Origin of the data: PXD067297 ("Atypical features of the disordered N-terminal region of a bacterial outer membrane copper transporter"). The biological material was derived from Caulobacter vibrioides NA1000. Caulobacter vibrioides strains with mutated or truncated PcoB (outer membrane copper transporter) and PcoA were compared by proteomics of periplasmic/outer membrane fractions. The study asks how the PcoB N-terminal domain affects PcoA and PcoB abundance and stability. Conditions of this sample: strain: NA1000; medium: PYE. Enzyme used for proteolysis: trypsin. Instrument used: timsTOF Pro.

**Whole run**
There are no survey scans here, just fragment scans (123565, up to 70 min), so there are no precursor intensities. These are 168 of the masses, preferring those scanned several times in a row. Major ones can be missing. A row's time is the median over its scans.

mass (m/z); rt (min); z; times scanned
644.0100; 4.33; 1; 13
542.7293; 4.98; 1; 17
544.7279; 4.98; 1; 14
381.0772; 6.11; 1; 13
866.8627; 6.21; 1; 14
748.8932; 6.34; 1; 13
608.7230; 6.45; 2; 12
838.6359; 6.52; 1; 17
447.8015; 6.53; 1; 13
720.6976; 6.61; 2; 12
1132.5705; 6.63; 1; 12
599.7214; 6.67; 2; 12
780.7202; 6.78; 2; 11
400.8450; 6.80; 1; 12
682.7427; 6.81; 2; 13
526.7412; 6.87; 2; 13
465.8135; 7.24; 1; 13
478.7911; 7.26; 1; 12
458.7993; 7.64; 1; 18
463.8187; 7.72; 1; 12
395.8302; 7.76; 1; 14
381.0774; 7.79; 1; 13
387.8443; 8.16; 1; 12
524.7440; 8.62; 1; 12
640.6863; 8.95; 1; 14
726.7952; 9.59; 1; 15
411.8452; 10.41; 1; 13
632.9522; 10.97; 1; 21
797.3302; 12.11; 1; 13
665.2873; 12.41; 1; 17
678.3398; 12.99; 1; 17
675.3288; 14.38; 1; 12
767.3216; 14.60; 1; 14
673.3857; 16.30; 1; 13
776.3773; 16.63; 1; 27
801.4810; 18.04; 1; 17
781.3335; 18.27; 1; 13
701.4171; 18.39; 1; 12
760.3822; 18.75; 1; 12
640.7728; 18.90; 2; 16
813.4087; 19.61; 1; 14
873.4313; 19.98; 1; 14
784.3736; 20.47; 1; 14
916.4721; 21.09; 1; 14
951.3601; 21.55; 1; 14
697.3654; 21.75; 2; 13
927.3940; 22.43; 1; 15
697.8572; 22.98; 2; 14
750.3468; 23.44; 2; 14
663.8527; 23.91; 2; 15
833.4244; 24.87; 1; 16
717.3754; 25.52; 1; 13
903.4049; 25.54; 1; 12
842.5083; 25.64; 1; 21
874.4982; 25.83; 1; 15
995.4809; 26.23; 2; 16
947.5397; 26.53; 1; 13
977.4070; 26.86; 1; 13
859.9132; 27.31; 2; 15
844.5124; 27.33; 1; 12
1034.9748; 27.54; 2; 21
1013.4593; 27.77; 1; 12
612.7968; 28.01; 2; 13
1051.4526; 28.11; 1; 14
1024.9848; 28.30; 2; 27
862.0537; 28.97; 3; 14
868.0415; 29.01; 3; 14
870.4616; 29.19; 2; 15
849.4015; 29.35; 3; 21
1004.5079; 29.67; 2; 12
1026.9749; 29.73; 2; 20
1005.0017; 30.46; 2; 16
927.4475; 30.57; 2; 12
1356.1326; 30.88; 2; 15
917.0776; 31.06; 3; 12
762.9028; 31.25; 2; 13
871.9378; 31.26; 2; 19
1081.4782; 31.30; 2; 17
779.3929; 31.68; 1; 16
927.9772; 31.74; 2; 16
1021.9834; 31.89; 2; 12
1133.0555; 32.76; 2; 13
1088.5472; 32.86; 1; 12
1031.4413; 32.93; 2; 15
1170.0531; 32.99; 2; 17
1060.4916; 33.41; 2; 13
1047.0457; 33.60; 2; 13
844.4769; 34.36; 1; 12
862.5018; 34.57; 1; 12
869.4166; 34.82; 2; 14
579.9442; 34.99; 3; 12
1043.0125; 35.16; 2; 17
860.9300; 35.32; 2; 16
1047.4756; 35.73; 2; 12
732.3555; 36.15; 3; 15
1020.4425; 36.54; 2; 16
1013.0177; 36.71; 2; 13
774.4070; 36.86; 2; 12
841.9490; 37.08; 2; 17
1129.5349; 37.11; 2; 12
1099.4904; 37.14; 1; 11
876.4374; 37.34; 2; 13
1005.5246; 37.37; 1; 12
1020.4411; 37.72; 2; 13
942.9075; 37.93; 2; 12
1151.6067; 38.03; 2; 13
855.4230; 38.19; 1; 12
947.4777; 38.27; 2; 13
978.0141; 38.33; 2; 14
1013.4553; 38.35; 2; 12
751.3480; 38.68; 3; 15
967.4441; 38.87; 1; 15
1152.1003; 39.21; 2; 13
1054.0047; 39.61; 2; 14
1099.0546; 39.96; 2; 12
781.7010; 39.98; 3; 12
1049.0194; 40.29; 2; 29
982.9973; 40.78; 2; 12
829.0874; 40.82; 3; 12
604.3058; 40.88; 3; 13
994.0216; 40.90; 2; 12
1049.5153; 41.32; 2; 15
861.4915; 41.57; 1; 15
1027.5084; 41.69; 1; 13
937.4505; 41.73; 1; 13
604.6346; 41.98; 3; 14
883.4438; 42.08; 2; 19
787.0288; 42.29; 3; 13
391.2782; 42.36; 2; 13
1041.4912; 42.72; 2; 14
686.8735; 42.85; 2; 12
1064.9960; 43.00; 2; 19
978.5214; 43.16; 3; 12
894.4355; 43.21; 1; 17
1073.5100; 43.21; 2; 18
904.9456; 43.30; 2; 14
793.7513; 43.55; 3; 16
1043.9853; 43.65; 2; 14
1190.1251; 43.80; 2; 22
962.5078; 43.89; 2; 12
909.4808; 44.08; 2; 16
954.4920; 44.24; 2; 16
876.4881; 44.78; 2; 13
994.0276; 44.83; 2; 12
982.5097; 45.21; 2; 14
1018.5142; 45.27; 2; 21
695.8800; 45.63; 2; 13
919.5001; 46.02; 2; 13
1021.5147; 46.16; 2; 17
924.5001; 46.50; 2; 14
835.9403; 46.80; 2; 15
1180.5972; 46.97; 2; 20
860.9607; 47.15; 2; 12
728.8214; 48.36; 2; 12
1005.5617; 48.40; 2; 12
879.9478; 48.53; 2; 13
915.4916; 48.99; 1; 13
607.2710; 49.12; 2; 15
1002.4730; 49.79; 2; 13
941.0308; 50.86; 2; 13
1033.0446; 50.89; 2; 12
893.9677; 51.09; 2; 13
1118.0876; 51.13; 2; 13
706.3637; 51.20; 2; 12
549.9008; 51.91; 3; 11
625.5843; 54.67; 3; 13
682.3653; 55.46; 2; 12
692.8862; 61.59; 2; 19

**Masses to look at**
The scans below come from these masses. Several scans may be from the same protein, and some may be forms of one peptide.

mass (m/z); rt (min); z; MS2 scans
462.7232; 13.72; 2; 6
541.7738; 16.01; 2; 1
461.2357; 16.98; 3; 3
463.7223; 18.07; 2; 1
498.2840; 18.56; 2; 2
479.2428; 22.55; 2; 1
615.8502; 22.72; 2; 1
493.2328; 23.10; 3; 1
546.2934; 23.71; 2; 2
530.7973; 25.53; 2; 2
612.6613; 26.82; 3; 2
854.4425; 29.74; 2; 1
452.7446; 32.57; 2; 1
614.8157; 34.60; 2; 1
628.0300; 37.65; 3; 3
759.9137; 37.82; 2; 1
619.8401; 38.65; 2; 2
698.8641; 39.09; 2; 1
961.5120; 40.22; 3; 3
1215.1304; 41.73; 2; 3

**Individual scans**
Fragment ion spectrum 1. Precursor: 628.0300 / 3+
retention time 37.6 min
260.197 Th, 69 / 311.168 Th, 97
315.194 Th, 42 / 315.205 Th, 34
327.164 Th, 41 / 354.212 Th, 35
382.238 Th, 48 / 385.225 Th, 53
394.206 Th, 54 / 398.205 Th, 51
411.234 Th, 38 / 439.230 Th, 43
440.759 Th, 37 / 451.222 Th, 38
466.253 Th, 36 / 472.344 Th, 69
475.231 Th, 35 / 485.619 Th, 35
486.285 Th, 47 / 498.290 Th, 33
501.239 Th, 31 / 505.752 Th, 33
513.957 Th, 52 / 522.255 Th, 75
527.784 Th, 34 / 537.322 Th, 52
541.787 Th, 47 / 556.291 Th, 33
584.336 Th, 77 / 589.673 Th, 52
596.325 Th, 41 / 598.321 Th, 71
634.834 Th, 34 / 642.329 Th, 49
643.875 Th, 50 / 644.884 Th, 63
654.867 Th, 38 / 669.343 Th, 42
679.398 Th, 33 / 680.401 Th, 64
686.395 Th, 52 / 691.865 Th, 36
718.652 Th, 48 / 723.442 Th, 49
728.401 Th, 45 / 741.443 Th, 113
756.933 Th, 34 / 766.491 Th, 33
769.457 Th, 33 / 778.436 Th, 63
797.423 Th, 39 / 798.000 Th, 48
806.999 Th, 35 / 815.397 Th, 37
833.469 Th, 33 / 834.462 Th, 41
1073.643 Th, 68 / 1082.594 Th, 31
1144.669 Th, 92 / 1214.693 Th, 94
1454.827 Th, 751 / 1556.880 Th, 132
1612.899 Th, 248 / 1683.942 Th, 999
Sequences that fit:
* VVAGTPAAAAGFKPGDVILK [99%]
Identified fragments:
260.197	y(2)
472.344	y(4)
741.443	y(7)
1073.643	y(10)
537.322	y(10)^2+
1144.669	y(11)
643.875	y(13)^2+
679.398	y(14)^2+
1454.827	y(15)
778.436	y(16)^2+
1612.899	y(17)
1683.942	y(18)
723.442	y(7)-18
833.469	y(18)-18^2+
311.168	internal-PAAA
327.164	internal-AGTP
398.205	internal-KPGD
439.230	internal-PAAAAG

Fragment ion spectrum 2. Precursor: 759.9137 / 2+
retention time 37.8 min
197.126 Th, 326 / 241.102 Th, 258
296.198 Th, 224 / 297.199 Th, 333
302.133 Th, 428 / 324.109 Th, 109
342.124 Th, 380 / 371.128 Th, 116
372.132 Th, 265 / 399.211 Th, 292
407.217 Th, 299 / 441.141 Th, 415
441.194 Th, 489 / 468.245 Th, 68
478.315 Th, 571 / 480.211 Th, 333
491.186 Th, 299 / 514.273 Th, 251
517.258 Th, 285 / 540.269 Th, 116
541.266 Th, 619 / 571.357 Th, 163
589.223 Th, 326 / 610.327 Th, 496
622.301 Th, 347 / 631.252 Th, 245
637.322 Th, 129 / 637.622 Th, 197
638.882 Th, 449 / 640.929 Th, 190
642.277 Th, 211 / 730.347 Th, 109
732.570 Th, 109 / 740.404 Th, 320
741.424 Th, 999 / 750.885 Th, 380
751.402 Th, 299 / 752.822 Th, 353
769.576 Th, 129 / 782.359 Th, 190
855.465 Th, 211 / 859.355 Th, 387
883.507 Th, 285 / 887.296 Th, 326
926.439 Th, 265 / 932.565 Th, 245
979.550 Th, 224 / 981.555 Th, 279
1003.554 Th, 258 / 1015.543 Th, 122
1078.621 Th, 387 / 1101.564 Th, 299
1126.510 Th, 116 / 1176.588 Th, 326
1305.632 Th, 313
Sequences that fit:
* DEPVVPAIPETPVR [90%]
Identified fragments:
979.550	y(9)
1078.621	y(10)
342.124	b(3)
441.194	b(4)
540.269	b(5)
637.322	b(6)
751.402	parent-17^2+

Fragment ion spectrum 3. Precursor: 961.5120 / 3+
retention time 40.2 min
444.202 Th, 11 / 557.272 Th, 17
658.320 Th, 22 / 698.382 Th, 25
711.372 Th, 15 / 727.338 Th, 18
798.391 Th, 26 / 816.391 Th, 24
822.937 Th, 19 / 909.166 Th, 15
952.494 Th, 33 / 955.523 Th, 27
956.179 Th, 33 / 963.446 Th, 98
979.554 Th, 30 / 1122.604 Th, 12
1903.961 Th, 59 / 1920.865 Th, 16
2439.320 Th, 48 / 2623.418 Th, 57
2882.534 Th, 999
Sequences that fit:
* TGTPSPVAATEPVRDEPVVPAIPETPVR [60%]
Identified fragments:
698.382	y(6)
979.554	y(9)
2439.320	y(23)
2623.418	y(25)
444.202	b(5)
711.372	b(8)
1903.961	b(19)
952.494	b(19)^2+
955.523	parent-18^3+
2882.534	parent

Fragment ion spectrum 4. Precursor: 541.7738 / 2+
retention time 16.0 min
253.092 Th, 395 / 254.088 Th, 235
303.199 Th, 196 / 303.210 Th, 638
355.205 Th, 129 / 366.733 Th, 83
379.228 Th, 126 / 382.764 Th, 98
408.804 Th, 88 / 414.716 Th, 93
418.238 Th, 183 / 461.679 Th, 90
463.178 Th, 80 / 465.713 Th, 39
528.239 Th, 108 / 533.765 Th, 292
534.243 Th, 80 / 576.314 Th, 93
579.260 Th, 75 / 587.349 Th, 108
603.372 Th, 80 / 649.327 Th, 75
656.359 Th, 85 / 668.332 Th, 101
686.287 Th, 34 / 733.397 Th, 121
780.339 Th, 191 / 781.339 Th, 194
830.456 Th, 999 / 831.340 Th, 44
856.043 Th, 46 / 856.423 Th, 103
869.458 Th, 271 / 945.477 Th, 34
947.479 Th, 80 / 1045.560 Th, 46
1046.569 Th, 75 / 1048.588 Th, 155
Sequences that fit:
* HDPMALDKR [99%]
Identified fragments:
303.210	y(2)
418.238	y(3)
733.397	y(6)
830.456	y(7)
945.477	y(8)
253.092	b(2)
780.339	b(7)
463.178	b(4)-18
781.339	b(7) M+1

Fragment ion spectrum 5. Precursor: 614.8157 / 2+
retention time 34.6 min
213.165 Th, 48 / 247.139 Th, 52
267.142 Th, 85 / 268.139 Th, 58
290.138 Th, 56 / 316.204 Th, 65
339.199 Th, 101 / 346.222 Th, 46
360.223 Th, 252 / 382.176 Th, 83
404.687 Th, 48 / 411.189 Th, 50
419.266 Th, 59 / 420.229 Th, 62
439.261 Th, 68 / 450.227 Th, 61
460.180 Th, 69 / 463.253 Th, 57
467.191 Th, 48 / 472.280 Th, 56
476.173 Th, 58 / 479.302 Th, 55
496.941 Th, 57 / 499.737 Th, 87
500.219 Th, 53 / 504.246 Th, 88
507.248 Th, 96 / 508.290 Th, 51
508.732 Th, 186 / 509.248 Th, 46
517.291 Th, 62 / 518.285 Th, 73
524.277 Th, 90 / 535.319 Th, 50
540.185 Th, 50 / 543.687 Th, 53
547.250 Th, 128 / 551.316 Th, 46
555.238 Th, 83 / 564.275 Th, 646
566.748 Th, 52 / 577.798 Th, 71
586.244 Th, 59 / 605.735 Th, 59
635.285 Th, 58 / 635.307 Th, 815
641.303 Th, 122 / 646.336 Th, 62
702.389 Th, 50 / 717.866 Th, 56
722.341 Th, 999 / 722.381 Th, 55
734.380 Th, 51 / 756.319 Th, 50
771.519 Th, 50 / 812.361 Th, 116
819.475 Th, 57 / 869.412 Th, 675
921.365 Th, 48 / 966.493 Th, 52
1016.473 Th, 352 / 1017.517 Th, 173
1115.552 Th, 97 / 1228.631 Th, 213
Sequences that fit:
* IVFFSAGGSTSR [99%]
Identified fragments:
450.227	y(4)
507.248	y(5)
564.275	y(6)
635.307	y(7)
722.341	y(8)
869.412	y(9)
1016.473	y(10)
508.732	y(10)^2+
1115.552	y(11)
360.223	b(3)
722.381	b(7)
547.250	y(6)-17
499.737	y(10)-18^2+
500.219	y(10)-17^2+
1228.631	parent
382.176	internal-FFS

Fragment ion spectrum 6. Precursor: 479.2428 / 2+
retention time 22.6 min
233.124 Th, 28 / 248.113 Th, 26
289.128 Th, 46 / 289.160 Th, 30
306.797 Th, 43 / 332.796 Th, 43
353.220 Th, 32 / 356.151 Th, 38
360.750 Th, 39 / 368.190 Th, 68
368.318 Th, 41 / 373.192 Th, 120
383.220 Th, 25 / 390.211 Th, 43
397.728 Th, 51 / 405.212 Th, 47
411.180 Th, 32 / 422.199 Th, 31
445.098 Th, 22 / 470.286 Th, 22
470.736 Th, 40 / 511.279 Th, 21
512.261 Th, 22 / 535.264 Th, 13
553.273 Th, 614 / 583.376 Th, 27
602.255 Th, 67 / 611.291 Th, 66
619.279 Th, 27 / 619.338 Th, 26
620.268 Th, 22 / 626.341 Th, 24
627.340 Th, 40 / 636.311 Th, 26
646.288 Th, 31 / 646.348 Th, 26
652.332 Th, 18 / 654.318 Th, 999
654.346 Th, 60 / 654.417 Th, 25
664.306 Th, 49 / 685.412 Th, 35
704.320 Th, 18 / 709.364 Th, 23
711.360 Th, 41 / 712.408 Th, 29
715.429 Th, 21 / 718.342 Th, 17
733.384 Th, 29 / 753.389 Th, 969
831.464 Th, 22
Sequences that fit:
* GFVTYTNR [99%]
Identified fragments:
289.160	y(2)
390.211	y(3)
553.273	y(4)
654.318	y(5)
753.389	y(6)
405.212	b(4)
535.264	y(4)-18
636.311	y(5)-18
368.190	y(6)-18^2+

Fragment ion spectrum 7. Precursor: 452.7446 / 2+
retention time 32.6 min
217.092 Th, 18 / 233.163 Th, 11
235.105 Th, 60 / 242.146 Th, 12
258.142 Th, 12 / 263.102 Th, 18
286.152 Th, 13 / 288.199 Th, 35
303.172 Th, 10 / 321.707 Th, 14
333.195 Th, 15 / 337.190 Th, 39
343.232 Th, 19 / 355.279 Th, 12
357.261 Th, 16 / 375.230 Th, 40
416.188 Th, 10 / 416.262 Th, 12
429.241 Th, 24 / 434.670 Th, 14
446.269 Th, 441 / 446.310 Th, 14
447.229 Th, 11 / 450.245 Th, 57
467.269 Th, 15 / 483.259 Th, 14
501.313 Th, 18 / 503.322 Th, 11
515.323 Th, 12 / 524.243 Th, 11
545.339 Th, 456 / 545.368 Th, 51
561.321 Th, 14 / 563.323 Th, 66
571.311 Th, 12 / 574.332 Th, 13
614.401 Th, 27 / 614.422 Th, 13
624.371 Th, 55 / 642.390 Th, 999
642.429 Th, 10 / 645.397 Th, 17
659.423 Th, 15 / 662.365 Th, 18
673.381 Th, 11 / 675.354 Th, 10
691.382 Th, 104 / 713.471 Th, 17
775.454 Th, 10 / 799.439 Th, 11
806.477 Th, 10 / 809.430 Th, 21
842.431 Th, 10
Sequences that fit:
* DFPVASLR [99%]
Identified fragments:
288.199	y(2)
375.230	y(3)
446.269	y(4)
545.339	y(5)
642.390	y(6)
263.102	b(2)
429.241	y(4)-17
235.105	a(2)
258.142	internal-VAS

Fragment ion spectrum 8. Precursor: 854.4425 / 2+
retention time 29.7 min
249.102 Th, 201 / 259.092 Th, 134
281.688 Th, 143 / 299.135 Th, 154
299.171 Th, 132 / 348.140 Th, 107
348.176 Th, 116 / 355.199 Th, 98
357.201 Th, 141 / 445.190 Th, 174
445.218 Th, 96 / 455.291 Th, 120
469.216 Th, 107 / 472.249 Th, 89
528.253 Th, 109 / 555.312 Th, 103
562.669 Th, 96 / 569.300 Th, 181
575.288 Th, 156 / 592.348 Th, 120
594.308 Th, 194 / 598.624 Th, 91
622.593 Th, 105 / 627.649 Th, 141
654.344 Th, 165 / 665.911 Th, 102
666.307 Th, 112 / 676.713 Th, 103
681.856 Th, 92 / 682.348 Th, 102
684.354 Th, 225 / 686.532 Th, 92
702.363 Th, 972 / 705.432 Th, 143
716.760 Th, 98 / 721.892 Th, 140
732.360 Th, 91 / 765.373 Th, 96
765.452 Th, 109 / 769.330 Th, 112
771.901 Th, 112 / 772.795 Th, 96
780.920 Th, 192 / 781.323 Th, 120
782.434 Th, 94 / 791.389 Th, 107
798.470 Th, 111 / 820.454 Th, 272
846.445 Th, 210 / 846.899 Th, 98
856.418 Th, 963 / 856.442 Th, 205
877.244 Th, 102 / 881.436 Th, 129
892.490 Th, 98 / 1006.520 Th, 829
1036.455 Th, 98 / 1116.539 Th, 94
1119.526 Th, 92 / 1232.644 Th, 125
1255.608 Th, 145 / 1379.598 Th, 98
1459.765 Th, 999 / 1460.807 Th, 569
Sequences that fit:
* IVIEHLDADPEKVTE [99%]
Identified fragments:
348.176	y(3)
702.363	y(6)
1116.539	y(10)
455.291	b(4)
592.348	b(5)
705.432	b(6)
820.454	b(7)
1006.520	b(9)
1459.765	b(13)
780.920	b(14)^2+
684.354	y(6)-18
721.892	b(13)-17^2+
771.901	b(14)-18^2+
355.199	internal-PEK
555.312	internal-PEKVT

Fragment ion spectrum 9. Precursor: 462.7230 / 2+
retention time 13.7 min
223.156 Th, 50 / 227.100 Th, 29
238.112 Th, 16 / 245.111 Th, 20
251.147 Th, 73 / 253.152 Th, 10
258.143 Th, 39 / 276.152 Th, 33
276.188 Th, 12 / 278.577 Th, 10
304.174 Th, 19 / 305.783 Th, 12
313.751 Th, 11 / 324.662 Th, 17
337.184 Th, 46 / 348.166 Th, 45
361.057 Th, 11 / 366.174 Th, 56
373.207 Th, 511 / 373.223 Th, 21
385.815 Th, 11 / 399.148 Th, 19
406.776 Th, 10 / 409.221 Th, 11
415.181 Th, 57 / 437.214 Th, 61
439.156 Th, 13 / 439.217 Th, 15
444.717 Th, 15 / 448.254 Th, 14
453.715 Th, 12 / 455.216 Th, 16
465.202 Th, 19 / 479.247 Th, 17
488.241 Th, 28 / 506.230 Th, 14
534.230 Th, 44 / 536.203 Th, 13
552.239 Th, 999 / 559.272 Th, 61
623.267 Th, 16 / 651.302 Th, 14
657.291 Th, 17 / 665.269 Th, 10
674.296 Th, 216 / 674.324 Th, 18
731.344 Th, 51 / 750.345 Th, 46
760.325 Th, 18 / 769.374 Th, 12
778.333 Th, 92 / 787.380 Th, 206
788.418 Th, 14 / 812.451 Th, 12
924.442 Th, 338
Sequences that fit:
* HLDADPEK [99%]
Identified fragments:
276.152	y(2)
373.207	y(3)
488.241	y(4)
559.272	y(5)
674.296	y(6)
787.380	y(7)
251.147	b(2)
366.174	b(3)
437.214	b(4)
552.239	b(5)
778.333	b(7)
258.143	y(2)-18
769.374	y(7)-18
348.166	b(3)-18
534.230	b(5)-18
760.325	b(7)-18
223.156	a(2)
409.221	a(4)
453.715	parent-18^2+
924.442	parent
227.100	internal-PE
399.148	internal-DADP
415.181	internal-LDAD

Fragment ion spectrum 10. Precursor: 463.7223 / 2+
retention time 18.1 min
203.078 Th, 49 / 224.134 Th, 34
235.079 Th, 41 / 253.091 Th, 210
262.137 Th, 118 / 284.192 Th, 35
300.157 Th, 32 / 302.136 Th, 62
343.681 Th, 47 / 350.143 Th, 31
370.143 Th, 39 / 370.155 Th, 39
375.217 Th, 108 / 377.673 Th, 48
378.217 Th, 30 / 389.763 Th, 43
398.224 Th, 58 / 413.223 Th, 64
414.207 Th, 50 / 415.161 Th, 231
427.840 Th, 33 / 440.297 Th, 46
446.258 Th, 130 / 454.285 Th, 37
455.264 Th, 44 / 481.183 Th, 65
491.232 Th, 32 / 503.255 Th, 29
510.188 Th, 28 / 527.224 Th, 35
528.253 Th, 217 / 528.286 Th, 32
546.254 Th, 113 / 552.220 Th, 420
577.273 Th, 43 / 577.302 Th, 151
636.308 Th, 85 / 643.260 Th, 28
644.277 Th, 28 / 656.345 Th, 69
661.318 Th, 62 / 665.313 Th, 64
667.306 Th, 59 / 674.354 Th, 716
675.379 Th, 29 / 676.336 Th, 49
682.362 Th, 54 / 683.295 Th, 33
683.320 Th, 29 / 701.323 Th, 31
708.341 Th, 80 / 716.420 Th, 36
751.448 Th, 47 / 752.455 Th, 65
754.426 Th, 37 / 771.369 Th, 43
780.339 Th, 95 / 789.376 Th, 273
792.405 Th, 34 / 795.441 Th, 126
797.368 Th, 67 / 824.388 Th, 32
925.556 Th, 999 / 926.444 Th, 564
Compared with scan 4, the neutral mass is about 156.10 Da lighter. The peaks in common include that scan's b(2) and b(7). Moved by the same mass: scan 4's y(3) to 262.137 (y(2) here), y(6) to 577.302 (y(5) here), y(7) to 674.354 (y(6) here), y(8) to 789.376 (y(7) here).
Sequences that fit:
* HDPMALDK [99%]
Identified fragments:
262.137	y(2)
375.217	y(3)
446.258	y(4)
577.302	y(5)
674.354	y(6)
789.376	y(7)
253.091	b(2)
350.143	b(3)
481.183	b(4)
552.220	b(5)
665.313	b(6)
780.339	b(7)
656.345	y(6)-18
771.369	y(7)-18
235.079	b(2)-18
415.161	internal-DPMA

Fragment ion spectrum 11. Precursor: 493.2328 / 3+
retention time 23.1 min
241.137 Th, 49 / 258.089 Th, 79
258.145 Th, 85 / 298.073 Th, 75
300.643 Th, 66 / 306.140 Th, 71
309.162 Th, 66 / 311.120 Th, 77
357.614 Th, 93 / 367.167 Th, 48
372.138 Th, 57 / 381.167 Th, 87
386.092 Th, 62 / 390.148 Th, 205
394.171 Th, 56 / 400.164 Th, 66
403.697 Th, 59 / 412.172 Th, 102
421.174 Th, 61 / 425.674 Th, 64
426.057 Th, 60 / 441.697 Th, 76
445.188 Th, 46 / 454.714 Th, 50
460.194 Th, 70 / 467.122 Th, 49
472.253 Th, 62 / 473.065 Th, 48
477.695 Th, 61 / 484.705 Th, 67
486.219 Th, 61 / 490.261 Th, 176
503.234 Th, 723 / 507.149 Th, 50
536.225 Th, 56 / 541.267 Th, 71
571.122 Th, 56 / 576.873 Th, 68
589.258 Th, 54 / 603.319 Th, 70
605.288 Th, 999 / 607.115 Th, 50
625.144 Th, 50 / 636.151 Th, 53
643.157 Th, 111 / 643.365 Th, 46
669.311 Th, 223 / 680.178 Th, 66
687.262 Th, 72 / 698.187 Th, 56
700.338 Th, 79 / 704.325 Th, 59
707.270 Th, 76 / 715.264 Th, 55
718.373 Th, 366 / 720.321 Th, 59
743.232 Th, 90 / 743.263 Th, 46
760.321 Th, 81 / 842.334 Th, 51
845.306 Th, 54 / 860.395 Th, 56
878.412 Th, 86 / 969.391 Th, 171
Sequences that fit:
* HHDLPC[Carbamidomethyl]IDSEVR [99%]
Identified fragments:
490.261	y(4)
605.288	y(5)
718.373	y(6)
878.412	y(7)
390.148	b(3)
503.234	b(4)
300.643	b(5)^2+
760.321	b(6)
472.253	y(4)-18
860.395	y(7)-18
372.138	b(3)-18
258.089	internal-PC[Carbamidomethyl]

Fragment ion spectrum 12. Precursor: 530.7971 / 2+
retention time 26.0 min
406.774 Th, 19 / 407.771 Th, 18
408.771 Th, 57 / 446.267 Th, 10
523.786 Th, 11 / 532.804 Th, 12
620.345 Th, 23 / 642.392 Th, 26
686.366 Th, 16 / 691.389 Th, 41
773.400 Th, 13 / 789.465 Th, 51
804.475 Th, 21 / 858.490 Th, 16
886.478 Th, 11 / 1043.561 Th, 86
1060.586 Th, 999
Sequences that fit:
* RDFPVASLR [90%]
Identified fragments:
446.267	y(4)
642.392	y(6)
789.465	y(7)
686.366	b(6)
773.400	b(7)
886.478	b(8)
858.490	a(8)
1060.586	parent

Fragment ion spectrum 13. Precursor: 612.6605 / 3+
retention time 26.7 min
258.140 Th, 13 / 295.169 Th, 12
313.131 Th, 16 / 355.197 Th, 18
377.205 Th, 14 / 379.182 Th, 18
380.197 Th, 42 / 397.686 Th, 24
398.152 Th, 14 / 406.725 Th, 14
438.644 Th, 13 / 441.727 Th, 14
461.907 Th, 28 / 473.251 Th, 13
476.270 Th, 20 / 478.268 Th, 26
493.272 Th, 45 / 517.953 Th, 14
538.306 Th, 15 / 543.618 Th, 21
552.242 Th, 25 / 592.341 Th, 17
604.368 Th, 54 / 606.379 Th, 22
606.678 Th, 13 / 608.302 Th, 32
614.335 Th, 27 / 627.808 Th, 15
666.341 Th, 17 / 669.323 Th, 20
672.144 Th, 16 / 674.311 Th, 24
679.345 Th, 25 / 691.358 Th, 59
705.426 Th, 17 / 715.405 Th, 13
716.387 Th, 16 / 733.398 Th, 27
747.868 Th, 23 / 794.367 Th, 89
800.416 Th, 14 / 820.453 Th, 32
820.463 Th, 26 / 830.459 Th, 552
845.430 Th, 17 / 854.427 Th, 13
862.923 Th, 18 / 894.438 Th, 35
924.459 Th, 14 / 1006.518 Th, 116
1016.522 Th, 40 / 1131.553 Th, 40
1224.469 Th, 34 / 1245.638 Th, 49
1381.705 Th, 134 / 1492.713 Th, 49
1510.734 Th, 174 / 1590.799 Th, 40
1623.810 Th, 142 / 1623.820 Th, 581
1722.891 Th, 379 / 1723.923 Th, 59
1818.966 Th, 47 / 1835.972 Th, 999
Compared with scan 8, the neutral mass is about 128.09 Da heavier. Recurring here: scan 8's b(5), b(6), b(7) and b(9). Shifted by that mass: scan 8's y(3) to 476.270 (y(4) here), y(6) to 830.459 (y(7) here).
Sequences that fit:
* IVIEHLDADPEKVTEK [99%]
Identified fragments:
377.205	y(3)
476.270	y(4)
604.368	y(5)
733.398	y(6)
830.459	y(7)
473.251	y(8)^2+
1016.522	y(9)
1131.553	y(10)
1381.705	y(12)
691.358	y(12)^2+
1510.734	y(13)
1623.820	y(14)
1722.891	y(15)
592.341	b(5)
705.426	b(6)
820.453	b(7)
1006.518	b(9)
845.430	b(15)^2+
258.140	y(2)-18
715.405	y(6)-18
716.387	y(6)-17
406.725	y(7)-18^2+
1492.713	y(13)-18
1835.972	parent
355.197	internal-PEK
493.272	internal-IEHL

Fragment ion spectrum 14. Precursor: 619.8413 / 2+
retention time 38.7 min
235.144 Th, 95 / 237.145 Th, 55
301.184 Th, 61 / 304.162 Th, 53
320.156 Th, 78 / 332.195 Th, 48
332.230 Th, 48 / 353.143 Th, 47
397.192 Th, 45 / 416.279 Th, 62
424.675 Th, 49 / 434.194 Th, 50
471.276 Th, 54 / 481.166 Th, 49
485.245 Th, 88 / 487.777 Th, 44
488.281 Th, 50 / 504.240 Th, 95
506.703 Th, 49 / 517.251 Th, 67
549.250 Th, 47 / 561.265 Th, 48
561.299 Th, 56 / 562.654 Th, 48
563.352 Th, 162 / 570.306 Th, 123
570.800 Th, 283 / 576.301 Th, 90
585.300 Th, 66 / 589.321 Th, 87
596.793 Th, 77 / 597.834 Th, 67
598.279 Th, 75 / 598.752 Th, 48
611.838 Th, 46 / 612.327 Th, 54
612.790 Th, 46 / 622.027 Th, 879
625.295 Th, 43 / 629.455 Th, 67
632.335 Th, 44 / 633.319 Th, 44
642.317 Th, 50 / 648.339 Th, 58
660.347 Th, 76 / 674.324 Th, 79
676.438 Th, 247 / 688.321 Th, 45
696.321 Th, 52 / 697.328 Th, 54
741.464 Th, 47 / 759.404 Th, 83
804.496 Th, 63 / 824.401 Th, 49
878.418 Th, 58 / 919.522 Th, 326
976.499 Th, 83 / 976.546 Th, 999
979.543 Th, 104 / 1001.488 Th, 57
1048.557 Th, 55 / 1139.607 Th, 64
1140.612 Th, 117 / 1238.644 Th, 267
Sequences that fit:
* VYGDQLFVVAK [99%]
Identified fragments:
563.352	y(5)
676.438	y(6)
804.496	y(7)
919.522	y(8)
976.546	y(9)
1139.607	y(10)
570.306	y(10)^2+
320.156	b(3)
561.299	y(10)-18^2+
235.144	a(2)
488.281	internal-QLFV
504.240	internal-DQLF

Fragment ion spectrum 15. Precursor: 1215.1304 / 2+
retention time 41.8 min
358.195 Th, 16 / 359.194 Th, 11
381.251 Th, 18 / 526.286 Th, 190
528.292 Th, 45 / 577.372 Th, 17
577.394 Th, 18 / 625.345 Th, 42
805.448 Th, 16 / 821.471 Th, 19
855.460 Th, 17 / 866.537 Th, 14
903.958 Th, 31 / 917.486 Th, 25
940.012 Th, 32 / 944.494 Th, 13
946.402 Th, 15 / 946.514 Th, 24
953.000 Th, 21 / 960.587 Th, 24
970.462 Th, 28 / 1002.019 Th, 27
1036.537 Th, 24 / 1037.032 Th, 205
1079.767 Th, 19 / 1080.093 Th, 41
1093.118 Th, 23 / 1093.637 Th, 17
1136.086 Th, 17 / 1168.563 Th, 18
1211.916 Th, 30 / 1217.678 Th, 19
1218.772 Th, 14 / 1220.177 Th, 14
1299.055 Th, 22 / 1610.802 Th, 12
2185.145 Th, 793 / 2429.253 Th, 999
Sequences that fit:
* TGTPSPVAATEPVRDEPVVPAIPE [90%]
Identified fragments:
358.195	y(3)
526.286	y(5)
625.345	y(6)
821.471	y(8)
1037.032	y(20)^2+
1136.086	y(22)^2+
1036.537	b(21)^2+
2185.145	b(22)
2429.253	parent
577.372	internal-PVVPAI

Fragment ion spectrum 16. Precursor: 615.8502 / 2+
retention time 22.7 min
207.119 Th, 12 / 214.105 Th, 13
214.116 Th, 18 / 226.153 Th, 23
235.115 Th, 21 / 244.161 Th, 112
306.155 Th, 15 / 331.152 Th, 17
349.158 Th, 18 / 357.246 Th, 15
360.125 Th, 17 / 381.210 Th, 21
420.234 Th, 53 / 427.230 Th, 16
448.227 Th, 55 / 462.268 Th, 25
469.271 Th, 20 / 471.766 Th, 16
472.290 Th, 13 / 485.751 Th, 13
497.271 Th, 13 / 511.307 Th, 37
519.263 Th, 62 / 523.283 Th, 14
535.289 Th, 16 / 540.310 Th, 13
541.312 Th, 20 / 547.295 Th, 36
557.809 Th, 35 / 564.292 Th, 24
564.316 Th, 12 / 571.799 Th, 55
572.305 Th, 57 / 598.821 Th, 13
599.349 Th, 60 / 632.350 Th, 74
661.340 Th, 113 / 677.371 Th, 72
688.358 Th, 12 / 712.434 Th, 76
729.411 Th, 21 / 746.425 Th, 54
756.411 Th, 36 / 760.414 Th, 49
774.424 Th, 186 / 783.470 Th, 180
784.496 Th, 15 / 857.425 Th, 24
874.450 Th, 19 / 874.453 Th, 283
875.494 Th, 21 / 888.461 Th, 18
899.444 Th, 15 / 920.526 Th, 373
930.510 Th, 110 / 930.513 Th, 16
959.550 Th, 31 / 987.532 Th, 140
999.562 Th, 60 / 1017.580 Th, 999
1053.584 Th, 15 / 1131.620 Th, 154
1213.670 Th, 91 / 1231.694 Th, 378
Sequences that fit:
* VNPHALQNIPK [99%]
Identified fragments:
244.161	y(2)
357.246	y(3)
599.349	y(5)
712.434	y(6)
783.470	y(7)
920.526	y(8)
1017.580	y(9)
1131.620	y(10)
214.116	b(2)
448.227	b(4)
519.263	b(5)
632.350	b(6)
760.414	b(7)
874.453	b(8)
987.532	b(9)
226.153	y(2)-18
557.809	y(10)-17^2+
857.425	b(8)-17
485.751	b(9)-17^2+
420.234	a(4)
306.155	internal-PHA
349.158	internal-NPH
427.230	internal-ALQN
469.271	internal-LQNI
547.295	internal-PHALQ
661.340	internal-PHALQN

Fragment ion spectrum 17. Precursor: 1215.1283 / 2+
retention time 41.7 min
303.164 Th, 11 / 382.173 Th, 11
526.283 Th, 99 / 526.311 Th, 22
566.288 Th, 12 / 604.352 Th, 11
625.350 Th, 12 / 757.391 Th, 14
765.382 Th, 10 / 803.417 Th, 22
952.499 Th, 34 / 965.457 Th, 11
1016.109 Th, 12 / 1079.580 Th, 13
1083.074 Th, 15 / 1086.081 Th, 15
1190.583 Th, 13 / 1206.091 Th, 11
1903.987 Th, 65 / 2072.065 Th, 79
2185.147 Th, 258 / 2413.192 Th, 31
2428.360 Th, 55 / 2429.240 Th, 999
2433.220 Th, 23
Same precursor as scan 15 and at about the same time. The peaks in common include that scan's b(22), y(5) and y(6).
Sequences that fit:
* TGTPSPVAATEPVRDEPVVPAIPE [60%]
Identified fragments:
526.283	y(5)
625.350	y(6)
1903.987	b(19)
952.499	b(19)^2+
2072.065	b(21)
2185.147	b(22)
765.382	y(14)-17^2+
1190.583	b(13)-18
2429.240	parent

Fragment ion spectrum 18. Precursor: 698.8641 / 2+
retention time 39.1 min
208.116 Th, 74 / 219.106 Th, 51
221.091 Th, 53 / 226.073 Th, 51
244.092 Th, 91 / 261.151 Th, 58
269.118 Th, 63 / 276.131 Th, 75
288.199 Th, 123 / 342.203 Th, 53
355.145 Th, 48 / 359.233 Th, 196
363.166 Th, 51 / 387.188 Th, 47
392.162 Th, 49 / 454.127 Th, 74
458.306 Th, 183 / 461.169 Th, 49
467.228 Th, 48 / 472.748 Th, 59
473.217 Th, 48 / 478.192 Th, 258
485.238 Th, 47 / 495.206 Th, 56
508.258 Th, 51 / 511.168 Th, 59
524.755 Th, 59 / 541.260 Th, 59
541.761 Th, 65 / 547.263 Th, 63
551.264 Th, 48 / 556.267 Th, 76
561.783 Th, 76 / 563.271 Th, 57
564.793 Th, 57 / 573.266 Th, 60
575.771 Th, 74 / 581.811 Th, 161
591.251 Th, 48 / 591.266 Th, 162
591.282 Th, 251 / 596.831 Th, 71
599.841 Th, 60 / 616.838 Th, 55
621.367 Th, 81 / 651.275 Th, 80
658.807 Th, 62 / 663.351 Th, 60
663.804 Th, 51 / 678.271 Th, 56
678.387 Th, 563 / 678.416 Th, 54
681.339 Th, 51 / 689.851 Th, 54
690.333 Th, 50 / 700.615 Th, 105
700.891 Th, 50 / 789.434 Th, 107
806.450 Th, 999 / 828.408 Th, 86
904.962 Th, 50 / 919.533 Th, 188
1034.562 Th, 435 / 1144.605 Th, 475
Sequences that fit:
* SFQDIQGYVALR [99%]
Identified fragments:
288.199	y(2)
458.306	y(4)
621.367	y(5)
678.387	y(6)
806.450	y(7)
919.533	y(8)
1034.562	y(9)
581.811	y(10)^2+
363.166	b(3)
478.192	b(4)
591.282	b(5)
789.434	y(7)-17
1144.605	y(10)-18
461.169	b(4)-17
573.266	b(5)-18
689.851	parent-18^2+
221.091	internal-GY
244.092	internal-QD
276.131	internal-FQ

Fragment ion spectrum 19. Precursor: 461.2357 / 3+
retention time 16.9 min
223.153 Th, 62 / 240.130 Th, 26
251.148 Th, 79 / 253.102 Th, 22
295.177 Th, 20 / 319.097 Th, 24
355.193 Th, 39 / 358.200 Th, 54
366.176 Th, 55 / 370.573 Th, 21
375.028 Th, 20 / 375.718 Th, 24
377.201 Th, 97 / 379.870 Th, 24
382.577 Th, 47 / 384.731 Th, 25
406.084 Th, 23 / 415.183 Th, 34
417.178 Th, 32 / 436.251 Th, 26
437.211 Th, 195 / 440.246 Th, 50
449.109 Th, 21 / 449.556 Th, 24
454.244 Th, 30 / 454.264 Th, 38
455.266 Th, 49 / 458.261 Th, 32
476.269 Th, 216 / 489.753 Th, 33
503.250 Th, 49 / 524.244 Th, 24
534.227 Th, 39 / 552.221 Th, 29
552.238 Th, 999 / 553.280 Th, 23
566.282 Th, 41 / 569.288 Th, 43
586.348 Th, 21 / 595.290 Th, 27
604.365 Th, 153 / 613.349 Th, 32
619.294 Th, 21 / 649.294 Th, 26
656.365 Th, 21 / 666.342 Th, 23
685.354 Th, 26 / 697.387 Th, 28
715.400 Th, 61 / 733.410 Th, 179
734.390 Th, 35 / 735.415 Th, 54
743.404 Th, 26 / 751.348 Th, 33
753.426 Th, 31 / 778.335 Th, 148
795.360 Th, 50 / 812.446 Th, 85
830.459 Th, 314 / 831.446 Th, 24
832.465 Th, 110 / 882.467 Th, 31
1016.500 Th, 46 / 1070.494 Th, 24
Relative to scan 13, this peptide measures about 454.27 Da lighter. Recurring here: that scan's y(3), y(4), y(5), y(6) and y(7). Moved by the same mass: that scan's b(6) to 251.148 (b(2) here), b(7) to 366.176 (b(3) here), b(9) to 552.238 (b(5) here).
Sequences that fit:
* HLDADPEKVTEK [99%]
Identified fragments:
377.201	y(3)
476.269	y(4)
604.365	y(5)
733.410	y(6)
830.459	y(7)
566.282	y(10)^2+
251.148	b(2)
366.176	b(3)
437.211	b(4)
552.238	b(5)
649.294	b(6)
778.335	b(7)
503.250	b(9)^2+
458.261	y(4)-18
586.348	y(5)-18
715.400	y(6)-18
358.200	y(6)-18^2+
812.446	y(7)-18
534.227	b(5)-18
223.153	a(2)
524.244	a(5)
415.183	internal-LDAD
454.264	internal-PEKV

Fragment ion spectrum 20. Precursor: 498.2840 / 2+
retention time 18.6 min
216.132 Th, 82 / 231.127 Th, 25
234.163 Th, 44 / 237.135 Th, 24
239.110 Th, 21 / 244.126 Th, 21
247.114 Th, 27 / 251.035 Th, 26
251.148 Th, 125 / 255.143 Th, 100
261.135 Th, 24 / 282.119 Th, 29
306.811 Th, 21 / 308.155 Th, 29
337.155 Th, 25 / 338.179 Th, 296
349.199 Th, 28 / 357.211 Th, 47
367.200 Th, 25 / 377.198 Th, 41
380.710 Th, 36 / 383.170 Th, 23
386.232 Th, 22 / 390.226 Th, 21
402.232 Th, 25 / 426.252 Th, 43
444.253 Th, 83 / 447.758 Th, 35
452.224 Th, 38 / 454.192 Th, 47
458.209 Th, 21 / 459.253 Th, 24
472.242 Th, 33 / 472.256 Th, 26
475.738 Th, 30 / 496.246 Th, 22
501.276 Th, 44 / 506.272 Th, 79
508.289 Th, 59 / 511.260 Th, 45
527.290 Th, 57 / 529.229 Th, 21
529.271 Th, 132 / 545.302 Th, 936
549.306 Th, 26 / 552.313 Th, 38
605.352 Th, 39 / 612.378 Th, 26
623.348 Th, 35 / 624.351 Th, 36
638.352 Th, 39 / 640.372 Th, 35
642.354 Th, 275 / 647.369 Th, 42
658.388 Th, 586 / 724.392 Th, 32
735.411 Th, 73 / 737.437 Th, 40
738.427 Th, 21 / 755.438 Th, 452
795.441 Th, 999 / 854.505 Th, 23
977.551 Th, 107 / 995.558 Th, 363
Sequences that fit:
* TVHLTATPR [99%]
Identified fragments:
444.253	y(4)
545.302	y(5)
658.388	y(6)
795.441	y(7)
447.758	y(8)^2+
338.179	b(3)
552.313	b(5)
623.348	b(6)
724.392	b(7)
255.143	y(2)-17
527.290	y(5)-18
640.372	y(6)-18
995.558	parent
251.148	internal-HL

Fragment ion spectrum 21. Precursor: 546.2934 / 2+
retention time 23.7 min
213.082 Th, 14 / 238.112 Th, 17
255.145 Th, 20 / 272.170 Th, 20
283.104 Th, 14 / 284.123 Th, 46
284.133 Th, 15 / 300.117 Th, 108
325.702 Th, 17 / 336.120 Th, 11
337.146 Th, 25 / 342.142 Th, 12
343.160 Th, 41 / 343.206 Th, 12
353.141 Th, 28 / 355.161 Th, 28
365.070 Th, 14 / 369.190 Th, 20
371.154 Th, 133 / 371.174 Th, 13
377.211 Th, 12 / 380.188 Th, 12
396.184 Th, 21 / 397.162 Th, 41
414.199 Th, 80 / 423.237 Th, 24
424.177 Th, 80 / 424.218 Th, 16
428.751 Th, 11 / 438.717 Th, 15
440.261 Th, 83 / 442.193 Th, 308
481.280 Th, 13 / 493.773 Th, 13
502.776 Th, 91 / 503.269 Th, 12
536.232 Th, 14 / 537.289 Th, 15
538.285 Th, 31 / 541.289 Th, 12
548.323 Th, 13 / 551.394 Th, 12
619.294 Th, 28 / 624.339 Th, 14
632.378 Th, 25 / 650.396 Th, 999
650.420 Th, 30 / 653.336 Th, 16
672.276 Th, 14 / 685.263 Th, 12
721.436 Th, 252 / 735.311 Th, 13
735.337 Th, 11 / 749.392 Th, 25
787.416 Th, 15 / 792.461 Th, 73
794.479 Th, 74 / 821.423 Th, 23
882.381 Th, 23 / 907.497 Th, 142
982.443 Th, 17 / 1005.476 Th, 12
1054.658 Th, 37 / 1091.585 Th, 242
Sequences that fit:
* SPDAAPLPAPR [99%]
Identified fragments:
272.170	y(2)
343.206	y(3)
440.261	y(4)
650.396	y(6)
325.702	y(6)^2+
721.436	y(7)
792.461	y(8)
907.497	y(9)
502.776	y(10)^2+
300.117	b(3)
371.154	b(4)
442.193	b(5)
749.392	b(8)
255.145	y(2)-17
423.237	y(4)-17
493.773	y(10)-18^2+
353.141	b(4)-18
424.177	b(5)-18
343.160	a(4)
414.199	a(5)
537.289	parent-18^2+
1091.585	parent
284.123	internal-PDA
355.161	internal-PDAA

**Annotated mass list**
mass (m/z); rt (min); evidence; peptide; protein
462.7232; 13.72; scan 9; HLDADPEK; acpP
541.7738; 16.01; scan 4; HDPMALDKR; rpsC
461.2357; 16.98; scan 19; HLDADPEKVTEK; acpP
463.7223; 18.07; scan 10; HDPMALDK; rpsC
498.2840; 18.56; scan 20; TVHLTATPR; mmpA
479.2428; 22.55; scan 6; GFVTYTNR; Competence/damage-inducible protein CinA (A0A0H3C959)
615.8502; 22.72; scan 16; VNPHALQNIPK; asd
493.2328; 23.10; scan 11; HHDLPC[Carbamidomethyl]IDSEVR; Magnesium and cobalt transport protein CorA (A0A0H3CBZ0)
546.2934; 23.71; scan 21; SPDAAPLPAPR; asd
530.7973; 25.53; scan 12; RDFPVASLR; asd
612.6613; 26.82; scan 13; IVIEHLDADPEKVTEK; acpP
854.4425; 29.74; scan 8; IVIEHLDADPEKVTE; acpP
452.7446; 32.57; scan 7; DFPVASLR; asd
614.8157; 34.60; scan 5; IVFFSAGGSTSR; asd
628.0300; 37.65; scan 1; VVAGTPAAAAGFKPGDVILK; mmpA
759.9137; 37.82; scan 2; DEPVVPAIPETPVR; nuoD
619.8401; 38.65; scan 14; VYGDQLFVVAK; Magnesium and cobalt transport protein CorA (A0A0H3CBZ0)
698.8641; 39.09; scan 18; SFQDIQGYVALR; mmpA
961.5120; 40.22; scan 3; TGTPSPVAATEPVRDEPVVPAIPETPVR (uncertain); nuoD, if the peptide is right
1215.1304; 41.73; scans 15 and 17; TGTPSPVAATEPVRDEPVVPAIPE; nuoD

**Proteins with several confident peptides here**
- Scans 1, 18 and 20: 3 peptides of Metalloprotease MmpA (mmpA, Q9A710). These scans cover residues 153-172, 180-191 and 206-214 of its 398 residues.
- Scans 2 and 15: 2 peptides of NADH-quinone oxidoreductase subunit D (nuoD, A0A0H3C9C5). These scans cover residues 2-29 of its 416 residues. Scans 3 and 17 may belong here too.
- Scans 4 and 10: 2 peptides of Small ribosomal subunit protein uS3 (rpsC, B8H4E0). These scans cover residues 210-218 of its 250 residues.
- Scans 5, 7, 12, 16 and 21: 5 peptides of Aspartate-semialdehyde dehydrogenase (asd, A0A0H3CDS9). These scans cover residues 33-41, 75-86, 119-129 and 195-205 of its 348 residues.
- Scans 8, 9, 13 and 19: 4 peptides of Acyl carrier protein (acpP, B8GVP4). These scans cover residues 11-26 of its 78 residues.
- Scans 11 and 14: 2 peptides of Magnesium and cobalt transport protein CorA (CCNA_03285, A0A0H3CBZ0). These scans cover residues 74-84 and 208-219 of its 322 residues.